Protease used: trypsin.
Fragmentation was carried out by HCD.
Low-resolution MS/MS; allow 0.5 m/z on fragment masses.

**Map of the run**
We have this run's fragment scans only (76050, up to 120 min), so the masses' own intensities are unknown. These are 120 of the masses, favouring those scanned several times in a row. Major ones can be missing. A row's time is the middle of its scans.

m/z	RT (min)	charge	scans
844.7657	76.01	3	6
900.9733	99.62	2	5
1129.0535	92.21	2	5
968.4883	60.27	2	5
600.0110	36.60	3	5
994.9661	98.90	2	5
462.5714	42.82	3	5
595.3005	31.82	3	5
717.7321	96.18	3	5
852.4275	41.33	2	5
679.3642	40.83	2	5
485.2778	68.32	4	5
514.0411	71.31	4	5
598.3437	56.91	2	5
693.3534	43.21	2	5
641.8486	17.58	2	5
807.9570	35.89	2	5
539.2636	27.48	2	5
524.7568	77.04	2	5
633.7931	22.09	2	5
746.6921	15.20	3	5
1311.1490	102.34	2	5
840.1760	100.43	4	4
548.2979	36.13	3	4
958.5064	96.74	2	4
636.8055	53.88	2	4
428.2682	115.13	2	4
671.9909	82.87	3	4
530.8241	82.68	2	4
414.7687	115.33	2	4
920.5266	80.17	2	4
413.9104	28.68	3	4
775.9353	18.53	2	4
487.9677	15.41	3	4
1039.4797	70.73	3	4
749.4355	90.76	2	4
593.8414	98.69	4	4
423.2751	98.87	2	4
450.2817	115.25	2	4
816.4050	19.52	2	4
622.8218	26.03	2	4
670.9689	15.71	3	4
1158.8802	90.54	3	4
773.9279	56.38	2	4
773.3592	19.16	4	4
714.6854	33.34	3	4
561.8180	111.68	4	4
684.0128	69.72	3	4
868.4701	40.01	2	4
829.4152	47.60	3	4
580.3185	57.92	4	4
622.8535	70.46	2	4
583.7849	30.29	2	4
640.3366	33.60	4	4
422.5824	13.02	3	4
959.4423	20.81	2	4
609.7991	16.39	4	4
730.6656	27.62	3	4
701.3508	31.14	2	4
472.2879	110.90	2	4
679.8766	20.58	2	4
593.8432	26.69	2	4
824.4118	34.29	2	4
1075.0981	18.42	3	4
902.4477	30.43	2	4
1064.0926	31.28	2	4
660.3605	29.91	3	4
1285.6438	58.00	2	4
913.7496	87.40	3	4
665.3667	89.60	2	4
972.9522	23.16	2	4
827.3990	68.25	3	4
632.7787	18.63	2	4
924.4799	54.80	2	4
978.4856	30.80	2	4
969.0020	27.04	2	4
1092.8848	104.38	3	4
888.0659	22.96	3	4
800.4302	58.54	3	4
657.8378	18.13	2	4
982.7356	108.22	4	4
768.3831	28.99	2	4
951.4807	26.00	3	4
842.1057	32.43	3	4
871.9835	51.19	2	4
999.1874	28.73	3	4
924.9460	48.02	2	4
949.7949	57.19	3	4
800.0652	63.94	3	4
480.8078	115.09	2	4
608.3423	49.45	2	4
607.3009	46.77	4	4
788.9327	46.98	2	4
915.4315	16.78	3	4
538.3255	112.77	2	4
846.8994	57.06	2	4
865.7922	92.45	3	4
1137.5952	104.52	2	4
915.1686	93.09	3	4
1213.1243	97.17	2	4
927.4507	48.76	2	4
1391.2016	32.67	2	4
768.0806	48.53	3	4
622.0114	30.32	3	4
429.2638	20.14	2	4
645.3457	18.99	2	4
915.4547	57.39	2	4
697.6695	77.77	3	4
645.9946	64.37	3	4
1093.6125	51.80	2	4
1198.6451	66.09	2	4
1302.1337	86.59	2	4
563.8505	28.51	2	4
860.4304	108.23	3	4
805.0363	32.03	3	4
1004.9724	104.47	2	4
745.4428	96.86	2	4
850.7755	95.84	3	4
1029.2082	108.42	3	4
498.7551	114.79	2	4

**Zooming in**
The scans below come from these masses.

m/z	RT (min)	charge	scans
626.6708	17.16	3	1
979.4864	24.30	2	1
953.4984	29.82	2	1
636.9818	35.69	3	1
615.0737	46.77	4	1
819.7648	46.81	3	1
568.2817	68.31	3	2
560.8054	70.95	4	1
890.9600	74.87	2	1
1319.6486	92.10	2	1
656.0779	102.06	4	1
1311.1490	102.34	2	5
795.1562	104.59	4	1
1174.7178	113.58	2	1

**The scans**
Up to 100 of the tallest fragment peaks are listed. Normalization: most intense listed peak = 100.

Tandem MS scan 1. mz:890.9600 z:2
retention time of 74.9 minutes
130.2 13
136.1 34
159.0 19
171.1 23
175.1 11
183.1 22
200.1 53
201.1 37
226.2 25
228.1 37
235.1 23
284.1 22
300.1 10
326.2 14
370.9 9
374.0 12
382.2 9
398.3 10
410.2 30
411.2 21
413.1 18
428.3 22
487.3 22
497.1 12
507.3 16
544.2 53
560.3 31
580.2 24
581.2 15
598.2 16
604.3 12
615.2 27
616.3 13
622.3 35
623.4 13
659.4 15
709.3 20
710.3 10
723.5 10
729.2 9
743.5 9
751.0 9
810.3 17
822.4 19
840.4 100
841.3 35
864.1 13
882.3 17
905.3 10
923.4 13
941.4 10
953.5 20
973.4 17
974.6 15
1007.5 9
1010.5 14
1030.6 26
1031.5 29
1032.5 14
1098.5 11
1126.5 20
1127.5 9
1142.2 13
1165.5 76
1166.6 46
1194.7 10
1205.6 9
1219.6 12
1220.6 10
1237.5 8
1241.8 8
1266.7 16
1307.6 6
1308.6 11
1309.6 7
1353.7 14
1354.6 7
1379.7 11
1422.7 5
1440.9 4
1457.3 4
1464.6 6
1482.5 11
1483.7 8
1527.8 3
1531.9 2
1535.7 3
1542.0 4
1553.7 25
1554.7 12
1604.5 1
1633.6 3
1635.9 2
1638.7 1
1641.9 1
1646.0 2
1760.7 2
Fragment ions: 544.2 -> y4, 615.2 -> y5, 840.4 -> y7, 953.5 -> y8, 1165.5 -> y10, 1266.7 -> y11, 1353.7 -> y12, 1482.5 -> y13, 1553.7 -> y14, 228.1 -> b2, 428.3 -> b4, 941.4 -> b9, 1237.5 -> b12, 822.4 -> y7-H2O, 1464.6 -> y13-H2O, 1535.7 -> y14-H2O, 410.2 -> b4-H2O, 497.1 -> b5-H2O, 598.2 -> b6-H2O, 810.3 -> b8-H2O, 923.4 -> b9-H2O, 1219.6 -> b12-H2O, 200.1 -> a2, 487.3 -> a5, 159.0 -> imm W, 841.3 -> y7 13C, 1354.6 -> y12 13C, 1554.7 -> y14 13C
Best candidate: QVAESTPDIPKAPWEI
Confidence: 0.95

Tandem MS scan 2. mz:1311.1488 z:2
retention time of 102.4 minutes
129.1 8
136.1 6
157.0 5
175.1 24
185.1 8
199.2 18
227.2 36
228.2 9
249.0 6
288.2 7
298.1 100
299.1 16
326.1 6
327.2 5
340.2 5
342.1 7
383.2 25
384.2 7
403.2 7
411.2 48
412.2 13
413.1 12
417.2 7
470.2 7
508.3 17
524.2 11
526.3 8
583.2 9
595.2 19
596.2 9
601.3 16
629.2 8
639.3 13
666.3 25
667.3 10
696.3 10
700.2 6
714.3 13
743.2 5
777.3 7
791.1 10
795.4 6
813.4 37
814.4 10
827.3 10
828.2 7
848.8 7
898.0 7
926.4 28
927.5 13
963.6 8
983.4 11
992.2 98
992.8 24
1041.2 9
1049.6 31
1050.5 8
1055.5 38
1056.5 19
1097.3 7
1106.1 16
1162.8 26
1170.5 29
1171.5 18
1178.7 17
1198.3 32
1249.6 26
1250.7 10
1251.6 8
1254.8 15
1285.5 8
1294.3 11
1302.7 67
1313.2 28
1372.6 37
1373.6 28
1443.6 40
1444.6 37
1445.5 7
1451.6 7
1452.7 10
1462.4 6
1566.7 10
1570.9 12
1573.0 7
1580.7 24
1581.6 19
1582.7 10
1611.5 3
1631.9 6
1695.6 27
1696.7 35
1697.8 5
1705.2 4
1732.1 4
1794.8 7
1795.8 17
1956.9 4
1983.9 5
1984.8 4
Fragment ions: 175.1 -> y1, 288.2 -> y2, 508.3 -> y4, 595.2 -> y5, 666.3 -> y6, 813.4 -> y7, 1055.5 -> y9, 1170.5 -> y10, 1285.5 -> y11, 1372.6 -> y12, 1443.6 -> y13, 1580.7 -> y14, 791.1 -> y14++, 1794.8 -> y16, 898.0 -> y16++, 963.6 -> y17++, 992.2 -> y18++, 1049.6 -> y19++, 1106.1 -> y20++, 1162.8 -> y21++, 1198.3 -> y22++, 1254.8 -> y23++, 227.2 -> b2, 298.1 -> b3, 411.2 -> b4, 524.2 -> b5, 639.3 -> b6, 696.3 -> b7, 827.3 -> b8, 1178.7 -> b11, 1249.6 -> b12, 1451.6 -> b14, 1566.7 -> b15, 157.0 -> y1-H2O, 795.4 -> y7-H2O, 199.2 -> a2, 383.2 -> a4, 926.4 -> y8 or b9, 1695.6 -> y15 or b16, 136.1 -> imm Y, 412.2 -> b4 13C, 596.2 -> y5 13C, 667.3 -> y6 13C, 814.4 -> y7 13C, 1056.5 -> y9 13C, 1171.5 -> y10 13C, 1250.7 -> b12 13C, 1373.6 -> y12 13C, 1444.6 -> y13 13C, 1581.6 -> y14 13C
Best candidate: ILALIDGMVDHASDDELFASGYLR
Confidence: 0.99

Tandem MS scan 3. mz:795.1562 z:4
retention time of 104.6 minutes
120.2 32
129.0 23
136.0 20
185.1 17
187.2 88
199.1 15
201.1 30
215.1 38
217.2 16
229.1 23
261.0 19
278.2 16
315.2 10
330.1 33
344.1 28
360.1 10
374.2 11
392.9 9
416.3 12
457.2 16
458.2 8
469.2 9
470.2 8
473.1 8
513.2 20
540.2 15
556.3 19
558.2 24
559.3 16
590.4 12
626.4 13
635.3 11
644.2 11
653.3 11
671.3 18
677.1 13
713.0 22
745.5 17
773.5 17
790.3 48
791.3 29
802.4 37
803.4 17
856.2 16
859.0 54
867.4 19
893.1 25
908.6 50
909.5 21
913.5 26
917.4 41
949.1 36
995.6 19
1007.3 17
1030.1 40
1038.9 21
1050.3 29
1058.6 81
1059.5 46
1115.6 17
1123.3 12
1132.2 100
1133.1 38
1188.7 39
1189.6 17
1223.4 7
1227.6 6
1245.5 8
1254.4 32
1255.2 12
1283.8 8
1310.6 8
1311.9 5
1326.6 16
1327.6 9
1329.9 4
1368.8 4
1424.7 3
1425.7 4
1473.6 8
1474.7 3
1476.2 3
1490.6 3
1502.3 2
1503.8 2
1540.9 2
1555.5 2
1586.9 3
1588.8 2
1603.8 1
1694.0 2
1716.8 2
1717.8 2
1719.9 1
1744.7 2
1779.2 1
Fragment ions: 278.2 -> y2, 556.3 -> y4, 790.3 -> y6, 745.5 -> y12++, 1603.8 -> y13, 1716.8 -> y14, 859.0 -> y14++, 908.6 -> y15++, 1030.1 -> y17++, 1058.6 -> y18++, 1132.2 -> y19++, 1188.7 -> y20++, 1254.4 -> y21++, 1310.6 -> y22++, 1424.7 -> y24++, 215.1 -> b2, 330.1 -> b3, 558.2 -> b5, 671.3 -> b6, 1311.9 -> b23++, 129.0 -> y1-H2O, 261.0 -> y2-NH3, 1586.9 -> y13-NH3, 1123.3 -> y19-H2O++, 540.2 -> b5-H2O, 653.3 -> b6-H2O, 187.2 -> a2, 802.4 -> y13++ or b7, 120.2 -> imm F, 136.0 -> imm Y, 791.3 -> y6 13C, 1717.8 -> y14 13C
Best candidate: TLDLDIMLFGNEVINTERLTVPHYDMK
Confidence: 0.99

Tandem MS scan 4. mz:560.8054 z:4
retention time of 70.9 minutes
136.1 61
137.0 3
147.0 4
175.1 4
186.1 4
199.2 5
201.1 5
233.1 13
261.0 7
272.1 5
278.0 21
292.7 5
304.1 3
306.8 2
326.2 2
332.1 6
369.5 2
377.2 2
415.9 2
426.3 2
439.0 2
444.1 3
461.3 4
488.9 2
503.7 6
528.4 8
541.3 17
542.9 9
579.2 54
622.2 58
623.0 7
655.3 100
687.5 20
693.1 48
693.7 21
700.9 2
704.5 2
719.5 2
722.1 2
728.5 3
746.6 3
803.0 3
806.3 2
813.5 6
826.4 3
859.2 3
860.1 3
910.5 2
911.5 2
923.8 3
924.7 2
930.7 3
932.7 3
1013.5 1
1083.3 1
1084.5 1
Fragment ions: 175.1 -> y1, 272.1 -> y2, 541.3 -> y4, 704.5 -> y5, 426.3 -> y6++, 528.4 -> y8++, 579.2 -> y14+++, 932.7 -> y15++, 655.3 -> y16+++, 693.1 -> y17+++, 278.0 -> b2, 377.2 -> b3, 261.0 -> b2-NH3, 622.2 -> b11++ or y15+++, 136.1 -> imm Y
Best candidate: YNVELIRAPEGFFYLRPR
Confidence: 0.99

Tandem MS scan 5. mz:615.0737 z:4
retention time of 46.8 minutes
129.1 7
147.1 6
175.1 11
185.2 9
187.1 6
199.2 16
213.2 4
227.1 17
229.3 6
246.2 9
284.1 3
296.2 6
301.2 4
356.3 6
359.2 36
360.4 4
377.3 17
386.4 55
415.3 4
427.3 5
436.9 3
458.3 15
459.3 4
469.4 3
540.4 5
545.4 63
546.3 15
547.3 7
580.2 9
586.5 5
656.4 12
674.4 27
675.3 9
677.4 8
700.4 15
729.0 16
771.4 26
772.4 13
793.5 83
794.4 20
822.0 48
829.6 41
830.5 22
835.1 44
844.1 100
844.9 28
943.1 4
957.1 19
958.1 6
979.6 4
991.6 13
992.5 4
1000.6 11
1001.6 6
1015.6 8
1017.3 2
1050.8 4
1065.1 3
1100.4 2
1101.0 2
Fragment ions: 175.1 -> y1, 246.2 -> y2, 359.2 -> y3, 458.3 -> y4, 545.4 -> y5, 674.4 -> y6, 771.4 -> y7, 386.4 -> y7++, 436.9 -> y8++, 586.5 -> y11++, 199.2 -> b2, 700.4 -> b6, 415.3 -> b7++, 729.0 -> b13++, 793.5 -> b14++, 844.1 -> b15++, 957.1 -> b17++, 1000.6 -> b18++, 656.4 -> y6-H2O, 835.1 -> b15-H2O++, 991.6 -> b18-H2O++, 360.4 -> y3 13C, 459.3 -> y4 13C, 546.3 -> y5 13C, 675.3 -> y6 13C, 772.4 -> y7 13C
Best candidate: VVRTEDEMGLRVAETPESVIAR
Confidence: 0.99

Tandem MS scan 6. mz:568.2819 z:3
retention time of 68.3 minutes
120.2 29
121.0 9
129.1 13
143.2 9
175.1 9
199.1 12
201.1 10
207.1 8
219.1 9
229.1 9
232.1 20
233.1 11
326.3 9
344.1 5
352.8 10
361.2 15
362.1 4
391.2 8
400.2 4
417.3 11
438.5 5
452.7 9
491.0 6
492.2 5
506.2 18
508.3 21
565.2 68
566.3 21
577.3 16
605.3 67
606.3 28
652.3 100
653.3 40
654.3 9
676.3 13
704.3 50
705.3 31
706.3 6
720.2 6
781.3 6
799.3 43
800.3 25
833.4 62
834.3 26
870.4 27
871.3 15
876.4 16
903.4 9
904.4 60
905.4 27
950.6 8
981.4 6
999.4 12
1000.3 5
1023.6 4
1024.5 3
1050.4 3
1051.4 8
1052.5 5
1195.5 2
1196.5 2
Fragment ions: 175.1 -> y1, 232.1 -> y2, 361.2 -> y3, 508.3 -> y4, 565.2 -> y5, 652.3 -> y6, 799.3 -> y7, 400.2 -> y7++, 870.4 -> y8, 999.4 -> y9, 506.2 -> b3, 605.3 -> b4, 704.3 -> b5, 352.8 -> b5++, 833.4 -> b6, 417.3 -> b6++, 904.4 -> b7, 452.7 -> b7++, 1051.4 -> b8, 1195.5 -> b10, 344.1 -> y3-NH3, 781.3 -> y7-H2O, 391.2 -> y7-H2O++, 981.4 -> y9-H2O, 129.1 -> a1, 577.3 -> a4, 676.3 -> a5, 120.2 -> imm F, 362.1 -> y3 13C, 566.3 -> y5 13C, 606.3 -> b4 13C, 653.3 -> y6 13C, 800.3 -> y7 13C, 834.3 -> b6 13C, 871.3 -> y8 13C, 905.4 -> b7 13C, 1000.3 -> y9 13C, 1052.5 -> b8 13C, 1196.5 -> b10 13C
Best candidate: RWYVVQ(+0.98)AFSGFEGR
Confidence: 0.99

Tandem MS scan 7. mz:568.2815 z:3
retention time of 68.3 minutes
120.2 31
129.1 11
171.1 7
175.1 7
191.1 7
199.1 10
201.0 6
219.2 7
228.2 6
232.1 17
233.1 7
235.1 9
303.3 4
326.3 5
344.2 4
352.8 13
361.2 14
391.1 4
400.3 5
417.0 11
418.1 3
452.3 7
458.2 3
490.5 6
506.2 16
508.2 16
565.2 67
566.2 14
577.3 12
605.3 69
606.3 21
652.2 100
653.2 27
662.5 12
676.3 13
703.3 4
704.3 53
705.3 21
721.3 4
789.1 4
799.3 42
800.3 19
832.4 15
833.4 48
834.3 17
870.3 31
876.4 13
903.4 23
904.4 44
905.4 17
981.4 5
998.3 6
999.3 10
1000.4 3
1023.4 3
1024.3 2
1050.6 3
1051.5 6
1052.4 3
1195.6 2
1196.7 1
Same precursor as scan 6 and at about the same time. The peaks in common include that scan's y3, y4, y5, y6, y7, y7++, y8 and y9.
Fragment ions: 175.1 -> y1, 232.1 -> y2, 361.2 -> y3, 508.2 -> y4, 565.2 -> y5, 652.2 -> y6, 799.3 -> y7, 400.3 -> y7++, 870.3 -> y8, 999.3 -> y9, 506.2 -> b3, 605.3 -> b4, 303.3 -> b4++, 704.3 -> b5, 352.8 -> b5++, 833.4 -> b6, 904.4 -> b7, 1051.5 -> b8, 1195.6 -> b10, 981.4 -> y9-H2O, 129.1 -> a1, 577.3 -> a4, 676.3 -> a5, 120.2 -> imm F, 566.2 -> y5 13C, 606.3 -> b4 13C, 653.2 -> y6 13C, 705.3 -> b5 13C, 800.3 -> y7 13C, 834.3 -> b6 13C, 905.4 -> b7 13C, 1000.4 -> y9 13C, 1052.4 -> b8 13C, 1196.7 -> b10 13C
Best candidate: RWYVVQ(+0.98)AFSGFEGR
Confidence: 0.90

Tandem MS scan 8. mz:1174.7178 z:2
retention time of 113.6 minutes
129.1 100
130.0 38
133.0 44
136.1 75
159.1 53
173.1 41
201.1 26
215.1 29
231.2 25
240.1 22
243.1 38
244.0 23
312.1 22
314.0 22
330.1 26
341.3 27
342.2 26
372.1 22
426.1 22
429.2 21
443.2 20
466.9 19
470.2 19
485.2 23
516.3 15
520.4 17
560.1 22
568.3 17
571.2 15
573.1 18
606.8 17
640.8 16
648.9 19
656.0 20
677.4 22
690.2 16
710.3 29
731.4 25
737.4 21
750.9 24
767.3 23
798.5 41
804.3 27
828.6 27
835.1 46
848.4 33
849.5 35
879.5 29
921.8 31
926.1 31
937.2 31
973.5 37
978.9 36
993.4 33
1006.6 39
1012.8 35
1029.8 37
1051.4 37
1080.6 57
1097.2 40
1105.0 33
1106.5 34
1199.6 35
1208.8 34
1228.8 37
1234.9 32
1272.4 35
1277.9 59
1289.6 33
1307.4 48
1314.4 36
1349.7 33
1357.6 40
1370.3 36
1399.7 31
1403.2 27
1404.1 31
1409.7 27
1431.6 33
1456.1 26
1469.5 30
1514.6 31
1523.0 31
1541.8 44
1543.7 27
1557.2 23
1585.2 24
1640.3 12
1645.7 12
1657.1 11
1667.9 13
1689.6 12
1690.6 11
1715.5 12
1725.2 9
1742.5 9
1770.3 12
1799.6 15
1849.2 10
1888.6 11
Fragment ions: -
Best candidate: no peptide assigned

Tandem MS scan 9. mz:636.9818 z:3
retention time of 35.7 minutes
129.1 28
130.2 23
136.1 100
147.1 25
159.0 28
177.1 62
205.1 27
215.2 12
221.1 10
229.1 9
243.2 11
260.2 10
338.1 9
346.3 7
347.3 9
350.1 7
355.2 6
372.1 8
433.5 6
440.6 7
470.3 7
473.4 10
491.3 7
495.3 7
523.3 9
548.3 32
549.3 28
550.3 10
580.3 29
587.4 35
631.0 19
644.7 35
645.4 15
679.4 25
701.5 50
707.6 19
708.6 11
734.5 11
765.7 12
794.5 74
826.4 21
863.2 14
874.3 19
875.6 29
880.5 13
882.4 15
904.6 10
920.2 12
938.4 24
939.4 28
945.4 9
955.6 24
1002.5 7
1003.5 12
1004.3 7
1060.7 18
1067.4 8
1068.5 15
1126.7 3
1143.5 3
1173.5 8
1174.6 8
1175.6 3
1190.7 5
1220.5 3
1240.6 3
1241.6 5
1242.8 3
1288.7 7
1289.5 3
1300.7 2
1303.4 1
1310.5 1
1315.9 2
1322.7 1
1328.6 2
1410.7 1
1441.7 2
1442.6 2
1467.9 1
Fragment ions: 147.1 -> y1, 260.2 -> y2, 347.3 -> y3, 874.3 -> y7, 1002.5 -> y9, 1173.5 -> y11, 587.4 -> y11++, 1288.7 -> y12, 644.7 -> y12++, 701.5 -> y13++, 765.7 -> y14++, 794.5 -> y15++, 904.6 -> y17++, 159.0 -> b2, 882.4 -> b17++, 129.1 -> y1-H2O, 243.2 -> y2-NH3, 631.0 -> parent-H2O+++, 136.1 -> imm Y, 1289.5 -> y12 13C
Best candidate: TGYGEIN(+0.98)GNAGEREISLK
Confidence: 0.80
Could also be: TGYGEINGN(+0.98)AGEREISLK (prob. 0.05)
These differ only in where the modification sits.

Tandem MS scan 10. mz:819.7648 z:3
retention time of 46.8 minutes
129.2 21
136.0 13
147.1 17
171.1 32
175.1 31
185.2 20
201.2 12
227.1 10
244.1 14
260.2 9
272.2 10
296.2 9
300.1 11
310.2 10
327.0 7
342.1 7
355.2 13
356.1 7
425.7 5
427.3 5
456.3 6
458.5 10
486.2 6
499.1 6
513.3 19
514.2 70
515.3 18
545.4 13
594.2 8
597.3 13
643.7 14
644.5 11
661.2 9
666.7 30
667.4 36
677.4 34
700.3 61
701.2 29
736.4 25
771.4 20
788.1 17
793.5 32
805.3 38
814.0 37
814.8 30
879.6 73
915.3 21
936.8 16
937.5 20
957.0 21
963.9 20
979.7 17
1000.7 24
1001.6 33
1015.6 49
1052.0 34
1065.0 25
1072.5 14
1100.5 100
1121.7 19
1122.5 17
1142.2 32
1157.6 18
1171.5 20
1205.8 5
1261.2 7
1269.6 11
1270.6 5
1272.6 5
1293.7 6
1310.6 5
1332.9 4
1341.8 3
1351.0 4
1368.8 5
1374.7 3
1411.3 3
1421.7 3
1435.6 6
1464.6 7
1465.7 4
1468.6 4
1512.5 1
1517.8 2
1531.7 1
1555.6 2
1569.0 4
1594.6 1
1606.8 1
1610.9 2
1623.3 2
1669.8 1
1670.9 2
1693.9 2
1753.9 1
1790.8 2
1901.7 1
Same neutral mass as scan 5, in a different charge state and at about the same time. Recurring here: that scan's b6, b14++, b17++, b18++, y1, y4, y5 and y7.
Fragment ions: 175.1 -> y1, 458.5 -> y4, 545.4 -> y5, 771.4 -> y7, 1072.5 -> y10, 1171.5 -> y11, 879.6 -> y16++, 936.8 -> y17++, 1052.0 -> y19++, 355.2 -> b3, 456.3 -> b4, 700.3 -> b6, 643.7 -> b11++, 793.5 -> b14++, 957.0 -> b17++, 1000.7 -> b18++, 667.4 -> b18+++, 1142.2 -> b21++, 342.1 -> y3-NH3, 1310.6 -> y12-NH3, 1269.6 -> b11-NH3, 171.1 -> a2, 1001.6 -> y9 or y18++, 814.0 -> parent-H2O+++, 701.2 -> b6 13C, 1270.6 -> b11-NH3 13C
Best candidate: VVRTEDEMGLRVAETPESVIAR
Confidence: 0.99

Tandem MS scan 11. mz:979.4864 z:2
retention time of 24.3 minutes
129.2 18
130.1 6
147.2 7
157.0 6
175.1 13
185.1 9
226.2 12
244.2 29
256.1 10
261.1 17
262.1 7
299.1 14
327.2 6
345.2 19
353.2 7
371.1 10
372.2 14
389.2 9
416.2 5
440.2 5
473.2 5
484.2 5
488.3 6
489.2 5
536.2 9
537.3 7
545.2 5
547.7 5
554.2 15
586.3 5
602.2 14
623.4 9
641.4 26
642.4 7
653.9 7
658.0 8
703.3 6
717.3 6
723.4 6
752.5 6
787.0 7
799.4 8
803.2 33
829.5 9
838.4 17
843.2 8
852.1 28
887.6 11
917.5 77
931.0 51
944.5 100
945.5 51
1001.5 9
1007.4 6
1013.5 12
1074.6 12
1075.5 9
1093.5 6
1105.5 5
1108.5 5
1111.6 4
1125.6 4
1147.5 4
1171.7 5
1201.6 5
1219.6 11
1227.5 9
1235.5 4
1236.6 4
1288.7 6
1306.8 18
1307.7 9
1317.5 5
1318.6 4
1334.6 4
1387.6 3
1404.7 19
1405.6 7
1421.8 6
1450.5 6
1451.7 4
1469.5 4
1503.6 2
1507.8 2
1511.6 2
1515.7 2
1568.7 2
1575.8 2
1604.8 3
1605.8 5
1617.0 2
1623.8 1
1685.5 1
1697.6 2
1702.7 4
Fragment ions: 147.2 -> y1, 244.2 -> y2, 345.2 -> y3, 473.2 -> y4, 641.4 -> y6, 829.5 -> y8, 1093.5 -> y10, 1404.7 -> y13, 1605.8 -> y15, 1702.7 -> y16, 852.1 -> y16++, 887.6 -> y17++, 185.1 -> b2, 256.1 -> b3, 353.2 -> b4, 440.2 -> b5, 554.2 -> b6, 1317.5 -> b13, 226.2 -> y2-H2O, 327.2 -> y3-H2O, 1108.5 -> y11-H3PO4, 1306.8 -> y13-H3PO4, 653.9 -> y13-H3PO4++, 1507.8 -> y15-H3PO4, 1604.8 -> y16-H3PO4, 838.4 -> y17-H3PO4++, 536.2 -> b6-H2O, 1219.6 -> b13-H3PO4, 1515.7 -> b16-H3PO4, 157.0 -> a2, 623.4 -> y6-H2O or a7, 803.2 -> y16-H3PO4++ or y15++, 642.4 -> y6 13C, 1318.6 -> b13 13C, 1405.6 -> y13 13C
Best candidate: SPAPSNPTLS(+79.97)PSTPAKTPK
Confidence: 0.75
Could also be: SPAPSNPTLSPST(+79.97)PAKTPK (prob. 0.15); SPAPSNPTLSPS(+79.97)TPAKTPK (prob. 0.05)
These differ only in where the modification sits.

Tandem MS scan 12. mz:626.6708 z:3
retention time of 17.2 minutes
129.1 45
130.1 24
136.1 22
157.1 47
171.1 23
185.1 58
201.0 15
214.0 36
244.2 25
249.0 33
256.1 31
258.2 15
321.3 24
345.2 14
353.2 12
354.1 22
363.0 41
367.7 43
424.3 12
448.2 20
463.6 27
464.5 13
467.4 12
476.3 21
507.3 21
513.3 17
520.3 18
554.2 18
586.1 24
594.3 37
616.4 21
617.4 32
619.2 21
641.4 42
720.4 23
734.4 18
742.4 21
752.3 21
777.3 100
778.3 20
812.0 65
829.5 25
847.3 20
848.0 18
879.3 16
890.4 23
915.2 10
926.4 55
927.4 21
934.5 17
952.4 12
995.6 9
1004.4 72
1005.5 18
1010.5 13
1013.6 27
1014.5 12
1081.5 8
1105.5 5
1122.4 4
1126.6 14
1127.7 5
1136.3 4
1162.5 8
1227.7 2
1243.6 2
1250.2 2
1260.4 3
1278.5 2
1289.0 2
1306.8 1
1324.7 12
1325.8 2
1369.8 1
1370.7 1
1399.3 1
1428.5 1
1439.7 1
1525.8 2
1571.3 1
Fragment ions: 244.2 -> y2, 345.2 -> y3, 641.4 -> y6, 321.3 -> y6++, 742.4 -> y7, 829.5 -> y8, 926.4 -> y9, 463.6 -> y9++, 1013.6 -> y10, 507.3 -> y10++, 1126.6 -> y11, 1227.7 -> y12, 1324.7 -> y13, 720.4 -> y14++, 1525.8 -> y15, 812.0 -> y16++, 185.1 -> b2, 256.1 -> b3, 353.2 -> b4, 554.2 -> b6, 752.3 -> b8, 952.4 -> b10, 619.2 -> b13++, 995.6 -> y10-H2O, 734.4 -> b8-H2O, 424.3 -> b9-H2O++, 934.5 -> b10-H2O, 157.1 -> a2, 129.1 -> y1-H2O or b3++, 927.4 -> y9 13C, 1014.5 -> y10 13C, 1127.7 -> y11 13C, 1325.8 -> y13 13C
Best candidate: SPAPSNPTLSPSTPAKTPK
Confidence: 0.99

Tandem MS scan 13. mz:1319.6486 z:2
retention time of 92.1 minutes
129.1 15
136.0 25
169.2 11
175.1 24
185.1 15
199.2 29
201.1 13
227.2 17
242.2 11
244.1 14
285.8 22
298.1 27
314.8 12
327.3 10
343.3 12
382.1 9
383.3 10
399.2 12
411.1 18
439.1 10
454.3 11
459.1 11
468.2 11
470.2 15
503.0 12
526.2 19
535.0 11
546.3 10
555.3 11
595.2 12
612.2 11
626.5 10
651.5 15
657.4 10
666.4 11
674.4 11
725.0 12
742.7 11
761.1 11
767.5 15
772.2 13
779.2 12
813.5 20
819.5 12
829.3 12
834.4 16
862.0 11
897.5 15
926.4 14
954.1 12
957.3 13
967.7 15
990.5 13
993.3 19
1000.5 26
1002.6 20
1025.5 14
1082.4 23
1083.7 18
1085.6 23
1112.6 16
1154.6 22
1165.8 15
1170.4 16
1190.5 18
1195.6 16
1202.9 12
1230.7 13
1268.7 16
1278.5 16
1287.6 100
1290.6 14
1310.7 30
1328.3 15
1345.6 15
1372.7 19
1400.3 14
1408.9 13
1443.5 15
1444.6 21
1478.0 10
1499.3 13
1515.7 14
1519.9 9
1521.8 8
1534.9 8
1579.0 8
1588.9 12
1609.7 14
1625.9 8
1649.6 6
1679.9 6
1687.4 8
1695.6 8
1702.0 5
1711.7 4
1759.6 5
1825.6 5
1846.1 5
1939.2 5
Fragment ions: 175.1 -> y1, 595.2 -> y5, 666.4 -> y6, 813.5 -> y7, 926.4 -> y8, 1372.7 -> y12, 1443.5 -> y13, 1695.6 -> y15, 227.2 -> b2, 298.1 -> b3, 411.1 -> b4, 1711.7 -> b16, 199.2 -> a2, 383.3 -> a4, 1170.4 -> y10 or y21++, 136.0 -> imm Y
Best candidate: ILALIDGM(+15.99)VDHASDDELFASGYLR isolated at M+1
Confidence: 0.98

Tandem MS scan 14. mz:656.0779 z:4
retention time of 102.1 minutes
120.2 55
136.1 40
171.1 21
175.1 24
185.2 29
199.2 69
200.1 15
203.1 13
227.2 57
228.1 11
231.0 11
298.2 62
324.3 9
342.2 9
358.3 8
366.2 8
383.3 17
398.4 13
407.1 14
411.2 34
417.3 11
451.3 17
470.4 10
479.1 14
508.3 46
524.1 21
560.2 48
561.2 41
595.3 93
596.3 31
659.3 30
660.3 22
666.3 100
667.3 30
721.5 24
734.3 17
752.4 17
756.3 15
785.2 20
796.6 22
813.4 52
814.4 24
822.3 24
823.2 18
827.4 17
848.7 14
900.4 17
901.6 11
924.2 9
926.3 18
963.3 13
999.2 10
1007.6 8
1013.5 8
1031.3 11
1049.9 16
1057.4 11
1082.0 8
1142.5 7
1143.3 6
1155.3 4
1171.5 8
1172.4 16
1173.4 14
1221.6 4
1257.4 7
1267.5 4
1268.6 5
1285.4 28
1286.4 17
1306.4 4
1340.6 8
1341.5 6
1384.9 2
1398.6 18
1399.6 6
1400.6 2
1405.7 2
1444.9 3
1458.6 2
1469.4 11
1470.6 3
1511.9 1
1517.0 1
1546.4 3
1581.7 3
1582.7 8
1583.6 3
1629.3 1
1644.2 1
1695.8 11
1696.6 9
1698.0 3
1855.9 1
The same neutral mass as scan 2, at another charge and at about the same time. The peaks in common include scan 2's y1, y4, y5, y6, y7, y11, y17++ and y19++.
Fragment ions: 175.1 -> y1, 451.3 -> y3, 508.3 -> y4, 595.3 -> y5, 666.3 -> y6, 813.4 -> y7, 407.1 -> y7++, 1285.4 -> y11, 963.3 -> y17++, 1049.9 -> y19++, 227.2 -> b2, 298.2 -> b3, 411.2 -> b4, 827.4 -> b8, 1057.4 -> b20++, 1267.5 -> y11-H2O, 1268.6 -> y11-NH3, 199.2 -> a2, 383.3 -> a4, 1221.6 -> a12, 848.7 -> b16++ or y15++, 1695.8 -> y15 or b16, 120.2 -> imm F, 136.1 -> imm Y, 596.3 -> y5 13C, 667.3 -> y6 13C, 814.4 -> y7 13C, 1286.4 -> y11 13C
Best candidate: ILALIDGMVDHASDDELFASGYLR
Confidence: 0.99

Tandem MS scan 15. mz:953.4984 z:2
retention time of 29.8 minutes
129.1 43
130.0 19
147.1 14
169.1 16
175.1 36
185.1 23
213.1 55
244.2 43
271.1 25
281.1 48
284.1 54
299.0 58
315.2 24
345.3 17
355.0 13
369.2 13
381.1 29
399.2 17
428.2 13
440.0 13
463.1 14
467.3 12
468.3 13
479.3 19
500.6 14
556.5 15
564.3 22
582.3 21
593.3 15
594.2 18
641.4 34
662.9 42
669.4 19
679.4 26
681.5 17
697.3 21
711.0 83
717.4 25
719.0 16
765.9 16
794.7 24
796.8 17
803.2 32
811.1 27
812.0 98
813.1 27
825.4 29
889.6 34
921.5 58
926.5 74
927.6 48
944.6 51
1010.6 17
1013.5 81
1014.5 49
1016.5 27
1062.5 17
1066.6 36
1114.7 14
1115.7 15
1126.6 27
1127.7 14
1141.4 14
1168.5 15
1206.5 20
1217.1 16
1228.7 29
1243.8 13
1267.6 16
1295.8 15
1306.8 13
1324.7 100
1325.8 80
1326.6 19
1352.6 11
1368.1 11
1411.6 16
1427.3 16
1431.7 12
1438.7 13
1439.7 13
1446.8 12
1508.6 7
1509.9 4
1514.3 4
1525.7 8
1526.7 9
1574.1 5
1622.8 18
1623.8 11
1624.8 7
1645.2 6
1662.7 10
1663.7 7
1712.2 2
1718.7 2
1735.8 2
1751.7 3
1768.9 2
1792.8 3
Against scan 12, this peptide measures about 27.99 Da heavier. The peaks in common include that scan's y3, y6, y9, y10, y11, y13, y15 and y16++. Shifted by that mass: scan 12's b2 to 213.1, b3 to 284.1, b4 to 381.1, b6 to 582.3.
Fragment ions: 147.1 -> y1, 244.2 -> y2, 345.3 -> y3, 641.4 -> y6, 926.5 -> y9, 1013.5 -> y10, 1126.6 -> y11, 1324.7 -> y13, 662.9 -> y13++, 1438.7 -> y14, 1525.7 -> y15, 1622.8 -> y16, 812.0 -> y16++, 213.1 -> b2, 284.1 -> b3, 381.1 -> b4, 468.3 -> b5, 582.3 -> b6, 679.4 -> b7, 1662.7 -> b17, 129.1 -> y1-H2O, 1508.6 -> y15-NH3, 185.1 -> a2, 564.3 -> b6-H2O or y11++, 944.6 -> parent-H2O++, 927.6 -> y9 13C, 1014.5 -> y10 13C, 1127.7 -> y11 13C, 1325.8 -> y13 13C, 1439.7 -> y14 13C, 1526.7 -> y15 13C, 1623.8 -> y16 13C, 1663.7 -> b17 13C
Best candidate: (+27.99)-SPAPSNPTLSPSTPAKTPK
Confidence: 0.90

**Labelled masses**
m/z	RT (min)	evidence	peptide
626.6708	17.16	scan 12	SPAPSNPTLSPSTPAKTPK
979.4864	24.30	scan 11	SPAPSNPTLS(+79.97)PSTPAKTPK (site uncertain)
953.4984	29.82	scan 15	(+27.99)-SPAPSNPTLSPSTPAKTPK
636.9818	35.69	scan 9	TGYGEIN(+0.98)GNAGEREISLK (site uncertain)
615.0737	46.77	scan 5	VVRTEDEMGLRVAETPESVIAR
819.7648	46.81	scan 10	VVRTEDEMGLRVAETPESVIAR
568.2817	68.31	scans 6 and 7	RWYVVQ(+0.98)AFSGFEGR
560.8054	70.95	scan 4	YNVELIRAPEGFFYLRPR
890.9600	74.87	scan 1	QVAESTPDIPKAPWEI
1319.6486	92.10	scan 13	ILALIDGM(+15.99)VDHASDDELFASGYLR isolated at M+1
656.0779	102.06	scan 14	ILALIDGMVDHASDDELFASGYLR
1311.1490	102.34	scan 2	ILALIDGMVDHASDDELFASGYLR
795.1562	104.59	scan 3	TLDLDIMLFGNEVINTERLTVPHYDMK
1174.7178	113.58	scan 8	no label